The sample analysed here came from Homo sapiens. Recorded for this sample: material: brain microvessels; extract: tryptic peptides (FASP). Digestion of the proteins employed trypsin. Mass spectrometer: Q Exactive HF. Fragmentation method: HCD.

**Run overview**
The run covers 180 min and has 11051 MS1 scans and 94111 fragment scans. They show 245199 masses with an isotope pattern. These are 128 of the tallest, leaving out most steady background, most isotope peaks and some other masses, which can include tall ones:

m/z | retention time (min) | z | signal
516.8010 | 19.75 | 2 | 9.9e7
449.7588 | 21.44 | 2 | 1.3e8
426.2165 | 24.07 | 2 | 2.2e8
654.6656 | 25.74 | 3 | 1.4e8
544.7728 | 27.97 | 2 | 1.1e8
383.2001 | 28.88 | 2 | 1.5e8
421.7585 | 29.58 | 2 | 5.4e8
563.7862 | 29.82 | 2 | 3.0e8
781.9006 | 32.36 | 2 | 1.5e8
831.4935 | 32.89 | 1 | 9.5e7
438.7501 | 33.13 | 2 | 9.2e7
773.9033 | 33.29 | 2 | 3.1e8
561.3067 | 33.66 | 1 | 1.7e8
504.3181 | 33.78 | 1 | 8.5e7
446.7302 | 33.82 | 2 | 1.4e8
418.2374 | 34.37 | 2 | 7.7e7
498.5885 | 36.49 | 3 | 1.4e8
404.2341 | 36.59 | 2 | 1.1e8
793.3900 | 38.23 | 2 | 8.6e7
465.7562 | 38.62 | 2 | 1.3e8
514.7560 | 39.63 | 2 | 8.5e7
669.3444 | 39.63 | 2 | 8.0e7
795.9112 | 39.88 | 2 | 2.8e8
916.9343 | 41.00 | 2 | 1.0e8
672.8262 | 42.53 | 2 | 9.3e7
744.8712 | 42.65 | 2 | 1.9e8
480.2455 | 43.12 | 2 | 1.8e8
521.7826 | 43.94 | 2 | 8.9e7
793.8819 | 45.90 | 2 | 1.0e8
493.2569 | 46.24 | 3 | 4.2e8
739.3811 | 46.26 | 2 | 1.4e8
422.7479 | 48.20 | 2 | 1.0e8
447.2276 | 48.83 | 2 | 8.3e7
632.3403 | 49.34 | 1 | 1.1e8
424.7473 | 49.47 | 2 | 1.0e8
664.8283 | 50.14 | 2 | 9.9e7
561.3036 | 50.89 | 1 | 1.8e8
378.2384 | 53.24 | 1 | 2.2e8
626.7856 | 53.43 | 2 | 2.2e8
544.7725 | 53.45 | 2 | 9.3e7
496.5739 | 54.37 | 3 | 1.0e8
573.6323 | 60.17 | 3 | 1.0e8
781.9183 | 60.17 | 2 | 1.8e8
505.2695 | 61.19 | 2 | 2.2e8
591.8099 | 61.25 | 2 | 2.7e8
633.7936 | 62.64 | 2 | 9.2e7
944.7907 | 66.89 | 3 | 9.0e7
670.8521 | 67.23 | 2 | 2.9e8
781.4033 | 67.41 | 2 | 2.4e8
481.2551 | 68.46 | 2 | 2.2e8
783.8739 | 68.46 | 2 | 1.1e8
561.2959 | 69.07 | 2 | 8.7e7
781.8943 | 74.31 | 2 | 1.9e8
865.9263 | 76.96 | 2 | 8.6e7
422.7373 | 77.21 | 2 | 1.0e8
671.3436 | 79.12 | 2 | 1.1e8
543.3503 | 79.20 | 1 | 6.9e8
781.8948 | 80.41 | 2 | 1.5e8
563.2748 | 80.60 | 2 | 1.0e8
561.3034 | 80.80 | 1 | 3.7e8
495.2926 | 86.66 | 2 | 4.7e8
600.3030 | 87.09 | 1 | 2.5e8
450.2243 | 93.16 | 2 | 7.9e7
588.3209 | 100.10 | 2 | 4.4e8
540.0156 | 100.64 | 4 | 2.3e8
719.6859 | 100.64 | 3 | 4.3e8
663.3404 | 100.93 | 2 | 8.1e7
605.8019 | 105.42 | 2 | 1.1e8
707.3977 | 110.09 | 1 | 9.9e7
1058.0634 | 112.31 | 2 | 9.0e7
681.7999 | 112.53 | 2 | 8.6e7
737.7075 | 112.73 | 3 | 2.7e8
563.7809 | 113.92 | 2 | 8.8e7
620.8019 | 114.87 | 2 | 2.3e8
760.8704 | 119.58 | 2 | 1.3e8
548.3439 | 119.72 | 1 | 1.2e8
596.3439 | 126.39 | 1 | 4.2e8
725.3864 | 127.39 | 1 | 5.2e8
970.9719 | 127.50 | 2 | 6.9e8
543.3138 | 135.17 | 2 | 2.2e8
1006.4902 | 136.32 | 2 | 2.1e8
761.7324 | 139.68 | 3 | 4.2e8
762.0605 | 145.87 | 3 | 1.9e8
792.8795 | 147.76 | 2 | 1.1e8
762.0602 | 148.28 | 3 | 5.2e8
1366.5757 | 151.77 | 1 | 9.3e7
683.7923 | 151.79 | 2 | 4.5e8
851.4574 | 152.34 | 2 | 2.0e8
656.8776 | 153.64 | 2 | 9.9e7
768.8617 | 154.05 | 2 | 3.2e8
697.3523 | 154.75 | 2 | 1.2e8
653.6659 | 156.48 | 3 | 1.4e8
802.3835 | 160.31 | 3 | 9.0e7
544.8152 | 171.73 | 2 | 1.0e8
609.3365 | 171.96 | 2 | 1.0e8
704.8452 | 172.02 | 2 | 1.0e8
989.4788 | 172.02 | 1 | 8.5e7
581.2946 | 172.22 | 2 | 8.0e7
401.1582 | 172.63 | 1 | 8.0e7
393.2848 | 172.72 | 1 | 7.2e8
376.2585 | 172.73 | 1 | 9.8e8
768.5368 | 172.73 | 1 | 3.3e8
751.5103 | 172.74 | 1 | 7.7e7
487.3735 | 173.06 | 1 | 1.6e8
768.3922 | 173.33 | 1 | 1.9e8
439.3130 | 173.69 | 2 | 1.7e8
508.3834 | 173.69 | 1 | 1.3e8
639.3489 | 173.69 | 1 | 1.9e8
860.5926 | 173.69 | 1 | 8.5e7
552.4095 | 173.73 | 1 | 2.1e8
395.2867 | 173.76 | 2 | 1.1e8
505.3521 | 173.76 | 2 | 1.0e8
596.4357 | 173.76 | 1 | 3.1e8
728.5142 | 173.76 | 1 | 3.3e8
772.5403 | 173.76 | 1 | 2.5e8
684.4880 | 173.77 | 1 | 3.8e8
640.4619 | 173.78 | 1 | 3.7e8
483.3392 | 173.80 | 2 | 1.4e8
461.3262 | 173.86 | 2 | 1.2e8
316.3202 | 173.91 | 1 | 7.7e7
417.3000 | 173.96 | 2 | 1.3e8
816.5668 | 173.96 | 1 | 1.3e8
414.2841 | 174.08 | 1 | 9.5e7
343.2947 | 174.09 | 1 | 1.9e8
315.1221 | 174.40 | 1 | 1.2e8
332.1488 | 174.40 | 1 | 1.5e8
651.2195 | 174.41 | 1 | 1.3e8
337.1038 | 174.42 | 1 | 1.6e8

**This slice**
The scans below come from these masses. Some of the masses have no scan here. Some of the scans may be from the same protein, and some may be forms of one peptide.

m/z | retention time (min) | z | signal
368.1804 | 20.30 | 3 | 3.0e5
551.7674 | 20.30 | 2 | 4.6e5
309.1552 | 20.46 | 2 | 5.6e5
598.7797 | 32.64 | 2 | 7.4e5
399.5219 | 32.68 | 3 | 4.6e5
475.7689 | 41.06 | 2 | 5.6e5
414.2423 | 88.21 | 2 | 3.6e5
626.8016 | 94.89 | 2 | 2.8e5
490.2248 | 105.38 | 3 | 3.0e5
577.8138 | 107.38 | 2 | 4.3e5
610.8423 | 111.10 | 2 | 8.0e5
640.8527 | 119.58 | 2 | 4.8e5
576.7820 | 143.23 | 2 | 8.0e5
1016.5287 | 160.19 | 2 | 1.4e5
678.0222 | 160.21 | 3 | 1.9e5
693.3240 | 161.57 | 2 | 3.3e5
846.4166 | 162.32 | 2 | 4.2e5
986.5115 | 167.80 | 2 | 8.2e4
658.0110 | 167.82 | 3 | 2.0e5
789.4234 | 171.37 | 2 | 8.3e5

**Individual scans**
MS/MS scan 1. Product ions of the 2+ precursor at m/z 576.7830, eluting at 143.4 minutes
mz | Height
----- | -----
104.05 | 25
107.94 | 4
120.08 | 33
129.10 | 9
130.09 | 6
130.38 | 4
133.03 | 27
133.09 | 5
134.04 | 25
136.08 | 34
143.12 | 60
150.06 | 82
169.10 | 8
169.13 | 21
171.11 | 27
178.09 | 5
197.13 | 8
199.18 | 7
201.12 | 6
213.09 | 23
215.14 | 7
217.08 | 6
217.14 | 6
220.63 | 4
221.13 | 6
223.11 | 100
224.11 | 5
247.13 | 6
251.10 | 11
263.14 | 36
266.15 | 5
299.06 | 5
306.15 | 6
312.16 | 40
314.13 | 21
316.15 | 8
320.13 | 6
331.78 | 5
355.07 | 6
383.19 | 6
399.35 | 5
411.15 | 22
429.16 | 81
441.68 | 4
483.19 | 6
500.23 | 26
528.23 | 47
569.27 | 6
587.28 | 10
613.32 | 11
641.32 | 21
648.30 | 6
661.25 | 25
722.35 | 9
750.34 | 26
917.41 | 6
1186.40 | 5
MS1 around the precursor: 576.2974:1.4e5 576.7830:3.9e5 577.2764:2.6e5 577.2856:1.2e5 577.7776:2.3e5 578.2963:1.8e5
Likeliest peptide: APVDFGYVGID
Match probability: 90%
Protein: Septin-9 (SEPTIN9, Q9UHD8)
Marked peaks: {"134.04": "y1", "247.13": "y2", "169.10": "b2", "383.19": "b4", "587.28": "b6", "750.34": "b7", "569.27": "b6-H2O", "722.35": "a7", "120.08": "immonium F", "136.08": "immonium Y"}

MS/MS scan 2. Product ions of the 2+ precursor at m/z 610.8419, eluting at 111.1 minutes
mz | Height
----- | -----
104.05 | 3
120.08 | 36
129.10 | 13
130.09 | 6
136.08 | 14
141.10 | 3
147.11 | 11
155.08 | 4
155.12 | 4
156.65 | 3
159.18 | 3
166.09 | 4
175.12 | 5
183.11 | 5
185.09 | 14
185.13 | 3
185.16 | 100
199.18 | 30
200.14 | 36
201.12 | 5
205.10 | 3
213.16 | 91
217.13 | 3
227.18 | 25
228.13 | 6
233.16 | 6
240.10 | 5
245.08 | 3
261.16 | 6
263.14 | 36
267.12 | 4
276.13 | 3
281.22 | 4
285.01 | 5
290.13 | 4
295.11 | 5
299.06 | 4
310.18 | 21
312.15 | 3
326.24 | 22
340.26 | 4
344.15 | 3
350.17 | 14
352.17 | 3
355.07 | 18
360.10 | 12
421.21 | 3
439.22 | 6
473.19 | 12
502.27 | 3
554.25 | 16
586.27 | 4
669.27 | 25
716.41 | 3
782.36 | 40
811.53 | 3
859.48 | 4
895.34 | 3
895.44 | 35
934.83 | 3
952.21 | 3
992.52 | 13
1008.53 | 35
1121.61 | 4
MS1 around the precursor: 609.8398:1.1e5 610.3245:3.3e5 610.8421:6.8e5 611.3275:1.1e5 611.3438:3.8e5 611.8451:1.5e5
Likeliest peptide: VLLLIDDEYK
Match probability: 99%
Protein: ER membrane protein complex subunit 1 (EMC1, Q8N766)
Marked peaks: {"147.11": "y1", "310.18": "y2", "439.22": "y3", "554.25": "y4", "669.27": "y5", "782.36": "y6", "895.44": "y7", "1008.53": "y8", "1121.61": "y9", "213.16": "b2", "326.24": "b3", "129.10": "y1-H2O", "130.09": "y1-NH3", "421.21": "y3-H2O", "185.16": "a2", "199.18": "internal-LL-CO", "227.18": "internal-LL", "245.08": "internal-DE", "340.26": "internal-LLL", "344.15": "internal-IDD", "360.10": "internal-DDE", "473.19": "internal-IDDE", "136.08": "immonium Y"}

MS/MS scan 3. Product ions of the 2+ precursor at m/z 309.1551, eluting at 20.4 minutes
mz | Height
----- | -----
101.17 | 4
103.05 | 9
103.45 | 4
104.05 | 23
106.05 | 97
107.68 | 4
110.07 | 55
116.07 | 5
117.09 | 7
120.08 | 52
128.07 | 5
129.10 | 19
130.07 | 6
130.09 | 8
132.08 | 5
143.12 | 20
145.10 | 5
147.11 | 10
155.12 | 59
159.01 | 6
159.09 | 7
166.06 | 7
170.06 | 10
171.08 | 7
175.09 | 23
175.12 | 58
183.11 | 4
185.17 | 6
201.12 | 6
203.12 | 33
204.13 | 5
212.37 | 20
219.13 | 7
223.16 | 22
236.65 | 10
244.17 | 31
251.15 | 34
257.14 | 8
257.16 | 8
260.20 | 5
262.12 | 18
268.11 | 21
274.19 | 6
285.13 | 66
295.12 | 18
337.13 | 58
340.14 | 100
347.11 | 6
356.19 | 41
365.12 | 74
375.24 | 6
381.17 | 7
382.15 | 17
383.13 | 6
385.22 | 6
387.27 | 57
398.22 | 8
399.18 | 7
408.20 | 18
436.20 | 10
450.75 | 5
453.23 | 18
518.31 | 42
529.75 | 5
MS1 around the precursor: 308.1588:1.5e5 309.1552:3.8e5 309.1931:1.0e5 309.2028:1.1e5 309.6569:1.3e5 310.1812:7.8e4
Likeliest peptide: not identified

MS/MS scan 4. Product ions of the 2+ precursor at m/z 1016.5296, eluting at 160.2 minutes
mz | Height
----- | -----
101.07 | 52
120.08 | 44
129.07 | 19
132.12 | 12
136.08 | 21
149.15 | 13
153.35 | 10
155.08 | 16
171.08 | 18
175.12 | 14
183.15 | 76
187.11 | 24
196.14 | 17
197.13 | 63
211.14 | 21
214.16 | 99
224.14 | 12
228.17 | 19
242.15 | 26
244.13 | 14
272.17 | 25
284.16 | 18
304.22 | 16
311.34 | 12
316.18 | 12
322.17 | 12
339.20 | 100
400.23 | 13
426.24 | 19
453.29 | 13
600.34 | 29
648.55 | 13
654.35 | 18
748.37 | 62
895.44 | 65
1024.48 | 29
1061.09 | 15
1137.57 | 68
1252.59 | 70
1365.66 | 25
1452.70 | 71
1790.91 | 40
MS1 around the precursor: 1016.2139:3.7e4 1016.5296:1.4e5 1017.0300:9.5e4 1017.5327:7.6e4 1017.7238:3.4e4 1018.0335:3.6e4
Likeliest peptide: QIPLQSLDLEFGSGFQPR
Match probability: 99%
Protein: ER membrane protein complex subunit 1 (EMC1, Q8N766)
Marked peaks: {"175.12": "y1", "272.17": "y2", "400.23": "y3", "748.37": "y7", "895.44": "y8", "1024.48": "y9", "1137.57": "y10", "1252.59": "y11", "1365.66": "y12", "1452.70": "y13", "1790.91": "y16", "242.15": "b2", "339.20": "b3", "224.14": "b2-H2O", "322.17": "b3-NH3", "101.07": "a1", "214.16": "a2", "183.15": "internal-IP-CO", "211.14": "internal-IP", "426.24": "internal-PLQS", "654.35": "internal-PLQSLD", "120.08": "immonium F"}

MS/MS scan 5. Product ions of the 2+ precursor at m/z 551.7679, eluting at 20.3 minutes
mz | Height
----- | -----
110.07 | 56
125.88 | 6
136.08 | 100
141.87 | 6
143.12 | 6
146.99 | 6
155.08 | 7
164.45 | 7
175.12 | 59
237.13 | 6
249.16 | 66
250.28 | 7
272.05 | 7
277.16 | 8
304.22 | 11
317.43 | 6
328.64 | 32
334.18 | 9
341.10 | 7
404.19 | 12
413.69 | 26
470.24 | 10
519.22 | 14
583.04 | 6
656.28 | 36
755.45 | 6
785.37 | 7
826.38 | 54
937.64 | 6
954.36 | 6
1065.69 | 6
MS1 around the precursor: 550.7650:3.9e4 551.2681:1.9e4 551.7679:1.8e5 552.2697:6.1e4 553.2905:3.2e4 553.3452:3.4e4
Likeliest peptide: YLGLHDNDR
Match probability: 99%
Protein: Putative RNA-binding protein Luc7-like 1 (LUC7L, Q9NQ29) (or a close relative)
Marked peaks: {"175.12": "y1", "404.19": "y3", "519.22": "y4", "656.28": "y5", "328.64": "y5++", "826.38": "y7", "413.69": "y7++", "470.24": "y8++", "277.16": "b2", "334.18": "b3", "249.16": "a2", "110.07": "immonium H", "136.08": "immonium Y"}

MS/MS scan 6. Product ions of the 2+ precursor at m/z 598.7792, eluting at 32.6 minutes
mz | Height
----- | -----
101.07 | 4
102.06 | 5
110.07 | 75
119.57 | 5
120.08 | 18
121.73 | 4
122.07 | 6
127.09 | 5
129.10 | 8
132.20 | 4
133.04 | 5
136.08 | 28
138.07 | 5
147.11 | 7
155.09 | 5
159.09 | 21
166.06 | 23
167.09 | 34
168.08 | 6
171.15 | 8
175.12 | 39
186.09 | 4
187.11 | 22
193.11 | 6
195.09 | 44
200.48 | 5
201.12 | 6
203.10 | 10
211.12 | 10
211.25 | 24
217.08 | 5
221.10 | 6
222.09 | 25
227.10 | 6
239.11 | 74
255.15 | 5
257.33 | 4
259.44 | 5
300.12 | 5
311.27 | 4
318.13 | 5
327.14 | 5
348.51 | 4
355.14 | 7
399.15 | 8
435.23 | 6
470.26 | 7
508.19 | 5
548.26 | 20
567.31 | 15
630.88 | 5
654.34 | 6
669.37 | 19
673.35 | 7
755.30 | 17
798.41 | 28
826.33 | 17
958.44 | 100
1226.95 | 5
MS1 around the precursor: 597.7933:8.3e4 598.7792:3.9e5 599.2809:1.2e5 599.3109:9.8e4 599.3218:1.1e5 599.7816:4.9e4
Likeliest peptide: THC[+57.0215]EFAYLR
Match probability: 99%
Protein: Septin-9 (SEPTIN9, Q9UHD8)
Marked peaks: {"175.12": "y1", "669.37": "y5", "798.41": "y6", "958.44": "y7", "548.26": "y8++", "239.11": "b2", "399.15": "b3", "221.10": "b2-H2O", "211.12": "a2", "508.19": "internal-C[+57.0215]EFA", "102.06": "immonium E", "110.07": "immonium H", "120.08": "immonium F", "133.04": "immonium C(cam)", "136.08": "immonium Y"}

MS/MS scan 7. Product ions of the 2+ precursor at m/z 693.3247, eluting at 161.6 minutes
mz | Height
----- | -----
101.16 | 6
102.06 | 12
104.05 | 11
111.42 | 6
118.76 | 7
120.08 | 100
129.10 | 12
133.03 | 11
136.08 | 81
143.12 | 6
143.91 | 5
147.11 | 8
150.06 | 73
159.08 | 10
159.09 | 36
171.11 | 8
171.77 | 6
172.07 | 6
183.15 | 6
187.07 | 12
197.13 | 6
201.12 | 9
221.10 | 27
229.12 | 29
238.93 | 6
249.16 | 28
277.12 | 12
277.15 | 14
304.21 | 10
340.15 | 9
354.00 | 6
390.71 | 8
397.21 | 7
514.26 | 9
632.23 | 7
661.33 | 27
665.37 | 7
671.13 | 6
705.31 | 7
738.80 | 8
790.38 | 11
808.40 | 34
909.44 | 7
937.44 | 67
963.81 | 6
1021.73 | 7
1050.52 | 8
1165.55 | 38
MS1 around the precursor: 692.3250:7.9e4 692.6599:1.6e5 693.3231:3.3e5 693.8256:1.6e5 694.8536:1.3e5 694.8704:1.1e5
Likeliest peptide: ERDLFFELDAM
Match probability: 99%
Protein: Putative RNA-binding protein Luc7-like 1 (LUC7L, Q9NQ29)
Marked peaks: {"150.06": "y1", "221.10": "y2", "514.26": "b4", "661.33": "b5", "808.40": "b6", "937.44": "b7", "1050.52": "b8", "1165.55": "b9", "790.38": "b6-H2O", "102.06": "a1", "909.44": "a7", "159.08": "internal-DA-CO", "187.07": "internal-DA", "201.12": "internal-DL-CO", "229.12": "internal-DL", "277.12": "internal-FE", "104.05": "immonium M", "120.08": "immonium F"}

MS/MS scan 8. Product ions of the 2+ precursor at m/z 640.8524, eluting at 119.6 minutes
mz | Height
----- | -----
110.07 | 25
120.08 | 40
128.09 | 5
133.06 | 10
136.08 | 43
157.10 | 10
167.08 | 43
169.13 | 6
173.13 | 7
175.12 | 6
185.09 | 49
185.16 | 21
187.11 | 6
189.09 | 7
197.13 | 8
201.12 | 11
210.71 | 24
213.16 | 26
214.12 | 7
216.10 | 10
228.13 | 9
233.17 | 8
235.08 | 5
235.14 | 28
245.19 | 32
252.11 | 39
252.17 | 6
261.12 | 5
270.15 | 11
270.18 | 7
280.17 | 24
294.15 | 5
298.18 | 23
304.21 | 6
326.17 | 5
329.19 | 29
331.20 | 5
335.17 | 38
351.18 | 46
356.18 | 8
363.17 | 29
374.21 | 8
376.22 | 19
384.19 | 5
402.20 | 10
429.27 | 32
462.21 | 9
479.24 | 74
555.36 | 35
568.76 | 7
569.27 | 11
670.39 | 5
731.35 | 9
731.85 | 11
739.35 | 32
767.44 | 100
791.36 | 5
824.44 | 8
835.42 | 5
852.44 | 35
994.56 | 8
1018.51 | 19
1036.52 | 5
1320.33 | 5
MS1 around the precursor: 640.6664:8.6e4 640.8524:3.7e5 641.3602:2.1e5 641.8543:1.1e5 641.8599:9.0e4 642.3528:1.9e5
Likeliest peptide: NHVQPYIPSIL
Match probability: 99%
Protein: Protein Niban 2 (NIBAN2, Q96TA1)
Marked peaks: {"245.19": "y2", "429.27": "y4", "252.11": "b2", "351.18": "b3", "479.24": "b4", "739.35": "b6", "852.44": "b7", "1036.52": "b9", "235.08": "b2-NH3", "462.21": "b4-NH3", "1018.51": "b9-H2O", "824.44": "a7", "280.17": "internal-IPS-H2O", "298.18": "internal-IPS", "374.21": "internal-PYI", "110.07": "immonium H", "136.08": "immonium Y"}

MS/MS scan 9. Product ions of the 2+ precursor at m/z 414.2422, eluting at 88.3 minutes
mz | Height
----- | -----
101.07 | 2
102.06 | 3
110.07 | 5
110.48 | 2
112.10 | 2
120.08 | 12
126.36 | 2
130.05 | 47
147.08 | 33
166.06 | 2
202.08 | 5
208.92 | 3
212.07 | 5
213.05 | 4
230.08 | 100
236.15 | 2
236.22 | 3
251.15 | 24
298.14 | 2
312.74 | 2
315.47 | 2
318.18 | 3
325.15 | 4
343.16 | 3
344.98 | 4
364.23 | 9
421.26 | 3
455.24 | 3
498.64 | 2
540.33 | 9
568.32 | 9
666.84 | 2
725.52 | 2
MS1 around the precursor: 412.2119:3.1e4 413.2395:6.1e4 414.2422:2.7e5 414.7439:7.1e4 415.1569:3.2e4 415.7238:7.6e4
Likeliest peptide: LHLGFIQ
Match probability: 95%
Protein: Putative RNA-binding protein Luc7-like 1 (LUC7L, Q9NQ29)
Marked peaks: {"147.08": "y1", "251.15": "b2", "364.23": "b3", "421.26": "b4", "568.32": "b5", "130.05": "y1-NH3", "540.33": "a5", "318.18": "internal-LGF", "455.24": "internal-HLGF", "101.07": "immonium Q", "110.07": "immonium H", "120.08": "immonium F"}

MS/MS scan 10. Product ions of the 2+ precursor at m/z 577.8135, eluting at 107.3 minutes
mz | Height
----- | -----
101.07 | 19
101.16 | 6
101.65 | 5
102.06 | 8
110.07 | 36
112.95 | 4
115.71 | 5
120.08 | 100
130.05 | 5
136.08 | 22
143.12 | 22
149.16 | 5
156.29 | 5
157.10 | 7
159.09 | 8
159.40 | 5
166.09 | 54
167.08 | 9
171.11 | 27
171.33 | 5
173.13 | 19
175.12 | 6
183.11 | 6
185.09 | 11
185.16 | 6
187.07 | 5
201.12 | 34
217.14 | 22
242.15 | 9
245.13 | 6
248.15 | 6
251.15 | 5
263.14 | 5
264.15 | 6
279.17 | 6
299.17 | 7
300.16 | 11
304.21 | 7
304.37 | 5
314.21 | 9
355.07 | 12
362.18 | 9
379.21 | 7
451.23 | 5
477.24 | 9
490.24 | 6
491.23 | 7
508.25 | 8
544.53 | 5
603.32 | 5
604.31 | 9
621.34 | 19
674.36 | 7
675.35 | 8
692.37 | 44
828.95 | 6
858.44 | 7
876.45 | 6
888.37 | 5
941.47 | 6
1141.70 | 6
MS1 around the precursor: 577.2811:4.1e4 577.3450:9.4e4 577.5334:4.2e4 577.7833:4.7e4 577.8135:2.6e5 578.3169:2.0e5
Likeliest peptide: QLHELAPSIF
Match probability: 99%
Protein: ER membrane protein complex subunit 1 (EMC1, Q8N766)
Marked peaks: {"166.09": "y1", "279.17": "y2", "242.15": "b2", "379.21": "b3", "508.25": "b4", "621.34": "b5", "692.37": "b6", "876.45": "b8", "362.18": "b3-NH3", "490.24": "b4-H2O", "491.23": "b4-NH3", "603.32": "b5-H2O", "604.31": "b5-NH3", "674.36": "b6-H2O", "675.35": "b6-NH3", "858.44": "b8-H2O", "101.07": "a1", "157.10": "internal-PS-CO", "167.08": "internal-PS-H2O", "173.13": "internal-SI-CO", "183.11": "internal-SI-H2O", "185.09": "internal-PS", "201.12": "internal-SI", "251.15": "internal-LH", "451.23": "internal-HELA", "102.06": "immonium E", "110.07": "immonium H", "120.08": "immonium F"}

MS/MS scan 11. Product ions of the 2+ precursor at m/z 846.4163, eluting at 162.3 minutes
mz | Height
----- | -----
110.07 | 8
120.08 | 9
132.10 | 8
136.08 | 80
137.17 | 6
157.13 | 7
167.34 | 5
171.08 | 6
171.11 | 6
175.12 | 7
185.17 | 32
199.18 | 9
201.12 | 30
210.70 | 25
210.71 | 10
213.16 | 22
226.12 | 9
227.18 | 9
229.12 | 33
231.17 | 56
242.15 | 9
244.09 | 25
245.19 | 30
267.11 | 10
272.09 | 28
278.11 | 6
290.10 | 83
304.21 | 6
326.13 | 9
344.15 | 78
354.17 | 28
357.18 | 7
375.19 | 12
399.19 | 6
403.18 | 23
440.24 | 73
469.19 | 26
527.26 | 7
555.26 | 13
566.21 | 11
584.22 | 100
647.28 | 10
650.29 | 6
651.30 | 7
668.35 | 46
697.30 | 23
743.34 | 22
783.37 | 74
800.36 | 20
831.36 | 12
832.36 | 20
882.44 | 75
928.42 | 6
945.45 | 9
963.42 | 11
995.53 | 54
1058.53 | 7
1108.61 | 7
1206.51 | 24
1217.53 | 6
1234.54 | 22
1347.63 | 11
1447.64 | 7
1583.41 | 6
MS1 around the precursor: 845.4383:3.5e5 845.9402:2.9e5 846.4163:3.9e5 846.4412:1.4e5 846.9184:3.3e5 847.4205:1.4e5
Likeliest peptide: HEFLTDGYQDLGAIL
Match probability: 90%
Protein: Receptor-type tyrosine-protein phosphatase zeta (PTPRZ1, P23471)
Marked peaks: {"132.10": "y1", "245.19": "y2", "267.11": "b2", "527.26": "b4", "743.34": "b6", "800.36": "b7", "963.42": "b8", "1206.51": "b10", "1447.64": "b13", "227.18": "y2-H2O", "651.30": "b11-H2O++", "110.07": "immonium H", "120.08": "immonium F", "136.08": "immonium Y"}

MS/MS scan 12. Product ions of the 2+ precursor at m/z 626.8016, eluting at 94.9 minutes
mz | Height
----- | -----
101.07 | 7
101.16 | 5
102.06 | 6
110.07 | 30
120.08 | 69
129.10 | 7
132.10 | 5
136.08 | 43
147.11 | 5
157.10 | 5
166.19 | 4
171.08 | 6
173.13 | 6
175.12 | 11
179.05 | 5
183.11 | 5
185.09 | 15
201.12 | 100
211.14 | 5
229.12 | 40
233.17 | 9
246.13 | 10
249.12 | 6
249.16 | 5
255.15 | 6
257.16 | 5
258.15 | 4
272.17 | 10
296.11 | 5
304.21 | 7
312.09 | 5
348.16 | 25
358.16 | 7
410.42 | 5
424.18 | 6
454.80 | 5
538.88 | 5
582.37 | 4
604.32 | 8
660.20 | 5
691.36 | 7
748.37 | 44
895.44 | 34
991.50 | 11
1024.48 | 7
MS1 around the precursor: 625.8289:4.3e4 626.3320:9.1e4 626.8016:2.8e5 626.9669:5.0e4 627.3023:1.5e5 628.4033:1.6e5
Relative to scan 4, the neutral mass is about 779.46 Da lighter. The peaks in common include that scan's y1, y2, y7, y8 and y9.
Likeliest peptide: DLEFGSGFQPR
Match probability: 99%
Protein: ER membrane protein complex subunit 1 (EMC1, Q8N766)
Marked peaks: {"175.12": "y1", "272.17": "y2", "604.32": "y5", "691.36": "y6", "748.37": "y7", "895.44": "y8", "1024.48": "y9", "229.12": "b2", "358.16": "b3", "255.15": "y2-NH3", "201.12": "a2", "101.07": "immonium Q", "102.06": "immonium E", "120.08": "immonium F"}

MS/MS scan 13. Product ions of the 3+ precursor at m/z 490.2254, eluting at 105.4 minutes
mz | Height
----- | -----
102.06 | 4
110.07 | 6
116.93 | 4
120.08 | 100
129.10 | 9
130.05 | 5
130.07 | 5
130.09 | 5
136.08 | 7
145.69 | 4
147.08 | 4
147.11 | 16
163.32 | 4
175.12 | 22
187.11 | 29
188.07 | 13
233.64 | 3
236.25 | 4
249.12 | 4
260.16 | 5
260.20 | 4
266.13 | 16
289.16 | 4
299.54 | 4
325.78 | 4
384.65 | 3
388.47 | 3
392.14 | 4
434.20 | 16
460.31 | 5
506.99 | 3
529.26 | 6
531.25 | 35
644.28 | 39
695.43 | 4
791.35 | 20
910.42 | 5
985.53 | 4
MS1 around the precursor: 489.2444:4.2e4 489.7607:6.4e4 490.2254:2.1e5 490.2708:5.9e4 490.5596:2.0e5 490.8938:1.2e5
Likeliest peptide: RAWDDFFPGSDR
Match probability: 99%
Protein: PRA1 family protein 3 (ARL6IP5, O75915)
Marked peaks: {"175.12": "y1", "434.20": "y4", "531.25": "y5", "266.13": "y5++", "529.26": "b4", "644.28": "b5", "791.35": "b6", "120.08": "immonium F"}

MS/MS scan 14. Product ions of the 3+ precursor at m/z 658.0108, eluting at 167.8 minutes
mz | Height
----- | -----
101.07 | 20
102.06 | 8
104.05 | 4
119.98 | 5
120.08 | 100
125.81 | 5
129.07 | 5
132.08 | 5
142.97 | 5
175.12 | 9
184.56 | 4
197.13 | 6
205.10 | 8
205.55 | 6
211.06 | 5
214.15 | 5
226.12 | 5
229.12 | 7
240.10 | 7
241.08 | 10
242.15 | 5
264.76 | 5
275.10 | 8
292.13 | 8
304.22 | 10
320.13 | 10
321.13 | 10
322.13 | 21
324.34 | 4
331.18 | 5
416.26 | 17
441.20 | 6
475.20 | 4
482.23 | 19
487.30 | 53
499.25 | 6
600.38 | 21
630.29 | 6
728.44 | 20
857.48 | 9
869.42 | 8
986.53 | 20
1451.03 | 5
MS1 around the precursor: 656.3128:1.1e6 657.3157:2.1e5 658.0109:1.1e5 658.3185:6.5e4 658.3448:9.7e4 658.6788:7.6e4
Likeliest peptide: QIQEMIGSVEEQLAQLR
Match probability: 99%
Protein: Keratin, type I cytoskeletal 14 (KRT14, P02533) (or a close relative), a common contaminant
Marked peaks: {"175.12": "y1", "416.26": "y3", "487.30": "y4", "600.38": "y5", "728.44": "y6", "857.48": "y7", "986.53": "y8", "242.15": "b2", "499.25": "b4", "630.29": "b5", "482.23": "b4-NH3", "869.42": "b8-H2O", "101.07": "a1", "214.15": "a2", "229.12": "internal-VE", "102.06": "immonium E", "104.05": "immonium M"}

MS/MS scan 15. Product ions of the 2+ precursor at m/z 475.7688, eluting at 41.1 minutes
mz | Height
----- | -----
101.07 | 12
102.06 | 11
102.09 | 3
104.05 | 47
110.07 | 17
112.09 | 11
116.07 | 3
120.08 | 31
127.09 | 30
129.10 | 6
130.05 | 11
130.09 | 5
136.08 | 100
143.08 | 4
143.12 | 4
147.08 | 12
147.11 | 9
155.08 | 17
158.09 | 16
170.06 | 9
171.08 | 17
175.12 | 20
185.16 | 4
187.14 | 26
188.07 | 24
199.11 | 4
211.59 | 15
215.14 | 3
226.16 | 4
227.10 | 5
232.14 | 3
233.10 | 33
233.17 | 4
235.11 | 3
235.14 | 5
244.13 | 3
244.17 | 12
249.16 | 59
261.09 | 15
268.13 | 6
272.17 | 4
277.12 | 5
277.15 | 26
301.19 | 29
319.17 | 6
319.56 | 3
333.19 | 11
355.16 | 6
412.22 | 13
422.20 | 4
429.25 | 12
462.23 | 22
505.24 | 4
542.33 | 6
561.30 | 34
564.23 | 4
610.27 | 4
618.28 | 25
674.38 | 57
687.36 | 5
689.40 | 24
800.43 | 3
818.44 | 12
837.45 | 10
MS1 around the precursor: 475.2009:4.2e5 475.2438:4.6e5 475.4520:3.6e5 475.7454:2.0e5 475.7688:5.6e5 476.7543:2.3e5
Likeliest peptide: LYLVETGR
Match probability: 99%
Protein: ER membrane protein complex subunit 1 (EMC1, Q8N766)
Marked peaks: {"175.12": "y1", "232.14": "y2", "333.19": "y3", "462.23": "y4", "561.30": "y5", "674.38": "y6", "837.45": "y7", "277.15": "b2", "158.09": "y1-NH3", "249.16": "a2", "102.06": "immonium E", "112.09": "immonium R-NH3", "136.08": "immonium Y"}

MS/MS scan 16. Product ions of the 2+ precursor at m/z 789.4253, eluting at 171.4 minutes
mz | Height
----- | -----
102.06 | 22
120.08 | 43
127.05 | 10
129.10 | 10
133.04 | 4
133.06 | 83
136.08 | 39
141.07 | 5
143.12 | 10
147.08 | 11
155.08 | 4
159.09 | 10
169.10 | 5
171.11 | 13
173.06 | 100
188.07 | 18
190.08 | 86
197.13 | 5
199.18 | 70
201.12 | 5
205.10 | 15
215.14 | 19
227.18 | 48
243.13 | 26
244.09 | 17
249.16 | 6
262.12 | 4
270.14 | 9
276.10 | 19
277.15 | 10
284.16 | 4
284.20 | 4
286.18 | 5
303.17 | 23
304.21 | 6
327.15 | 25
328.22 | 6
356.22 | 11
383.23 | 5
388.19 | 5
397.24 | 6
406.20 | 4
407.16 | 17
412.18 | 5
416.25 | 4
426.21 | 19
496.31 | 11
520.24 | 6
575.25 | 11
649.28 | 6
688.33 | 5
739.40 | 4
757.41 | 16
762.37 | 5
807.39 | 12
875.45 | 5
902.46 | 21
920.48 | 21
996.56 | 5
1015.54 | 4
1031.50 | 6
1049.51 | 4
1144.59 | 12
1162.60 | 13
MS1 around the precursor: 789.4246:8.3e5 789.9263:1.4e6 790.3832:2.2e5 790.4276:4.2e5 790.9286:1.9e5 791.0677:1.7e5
Likeliest peptide: ILTSVDQYLELIGN
Match probability: 99%
Protein: Protein Niban 2 (NIBAN2, Q96TA1)
Marked peaks: {"133.06": "y1", "190.08": "y2", "303.17": "y3", "416.25": "y4", "227.18": "b2", "328.22": "b3", "757.41": "b7", "920.48": "b8", "1162.60": "b10", "173.06": "y2-NH3", "397.24": "b4-H2O", "496.31": "b5-H2O", "739.40": "b7-H2O", "902.46": "b8-H2O", "1015.54": "b9-H2O", "1144.59": "b10-H2O", "199.18": "a2", "143.12": "internal-IG-CO", "171.11": "internal-IG", "197.13": "internal-LT-H2O", "215.14": "internal-LT", "243.13": "internal-LE", "244.09": "internal-DQ", "249.16": "internal-YL-CO", "277.15": "internal-YL", "284.20": "internal-LIG", "356.22": "internal-LEL", "388.19": "internal-YLE-H2O", "406.20": "internal-YLE", "407.16": "internal-DQY", "520.24": "internal-DQYL", "102.06": "immonium E", "136.08": "immonium Y"}

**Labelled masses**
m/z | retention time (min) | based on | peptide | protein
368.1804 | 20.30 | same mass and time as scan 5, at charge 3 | YLGLHDNDR | LUC7L (or a close relative)
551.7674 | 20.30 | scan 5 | YLGLHDNDR | LUC7L (or a close relative)
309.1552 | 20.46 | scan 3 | unknown | -
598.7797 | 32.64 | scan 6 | THC[+57.0215]EFAYLR | SEPTIN9
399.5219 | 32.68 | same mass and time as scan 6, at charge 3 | THC[+57.0215]EFAYLR | SEPTIN9
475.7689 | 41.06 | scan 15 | LYLVETGR | EMC1
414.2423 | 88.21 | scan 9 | LHLGFIQ | LUC7L
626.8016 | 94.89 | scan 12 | DLEFGSGFQPR | EMC1
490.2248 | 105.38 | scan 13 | RAWDDFFPGSDR | ARL6IP5
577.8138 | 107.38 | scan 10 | QLHELAPSIF | EMC1
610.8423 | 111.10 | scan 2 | VLLLIDDEYK | EMC1
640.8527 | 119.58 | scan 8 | NHVQPYIPSIL | NIBAN2
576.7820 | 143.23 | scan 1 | APVDFGYVGID | SEPTIN9
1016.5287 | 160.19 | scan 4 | QIPLQSLDLEFGSGFQPR | EMC1
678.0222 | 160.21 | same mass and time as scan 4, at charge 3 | QIPLQSLDLEFGSGFQPR | EMC1
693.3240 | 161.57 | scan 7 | ERDLFFELDAM | LUC7L
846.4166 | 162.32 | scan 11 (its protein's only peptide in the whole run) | HEFLTDGYQDLGAIL | PTPRZ1 (rests on one peptide)
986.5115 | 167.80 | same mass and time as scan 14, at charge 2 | QIQEMIGSVEEQLAQLR | KRT14 (or a close relative), a contaminant
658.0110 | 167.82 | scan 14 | QIQEMIGSVEEQLAQLR | KRT14 (or a close relative), a contaminant
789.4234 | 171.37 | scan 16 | ILTSVDQYLELIGN | NIBAN2

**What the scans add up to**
- Scans 1 and 6: 2 peptides of Septin-9 (SEPTIN9, Q9UHD8). These scans cover residues 272-282 and 529-537 of its 586 residues.
- Scans 2, 4, 10, 12 and 15: 5 peptides of ER membrane protein complex subunit 1 (EMC1, Q8N766). These scans cover residues 258-275, 377-384, 639-648 and 661-670 of its 993 residues.
- Scans 5, 7 and 9: 3 peptides of Putative RNA-binding protein Luc7-like 1 (LUC7L, Q9NQ29). These scans cover residues 77-87, 196-204 and 214-220 of its 371 residues. 1 of the peptides could also come from a close relative.
- Scans 8 and 16: 2 peptides of Protein Niban 2 (NIBAN2, Q96TA1). These scans cover residues 124-137 and 337-347 of its 746 residues.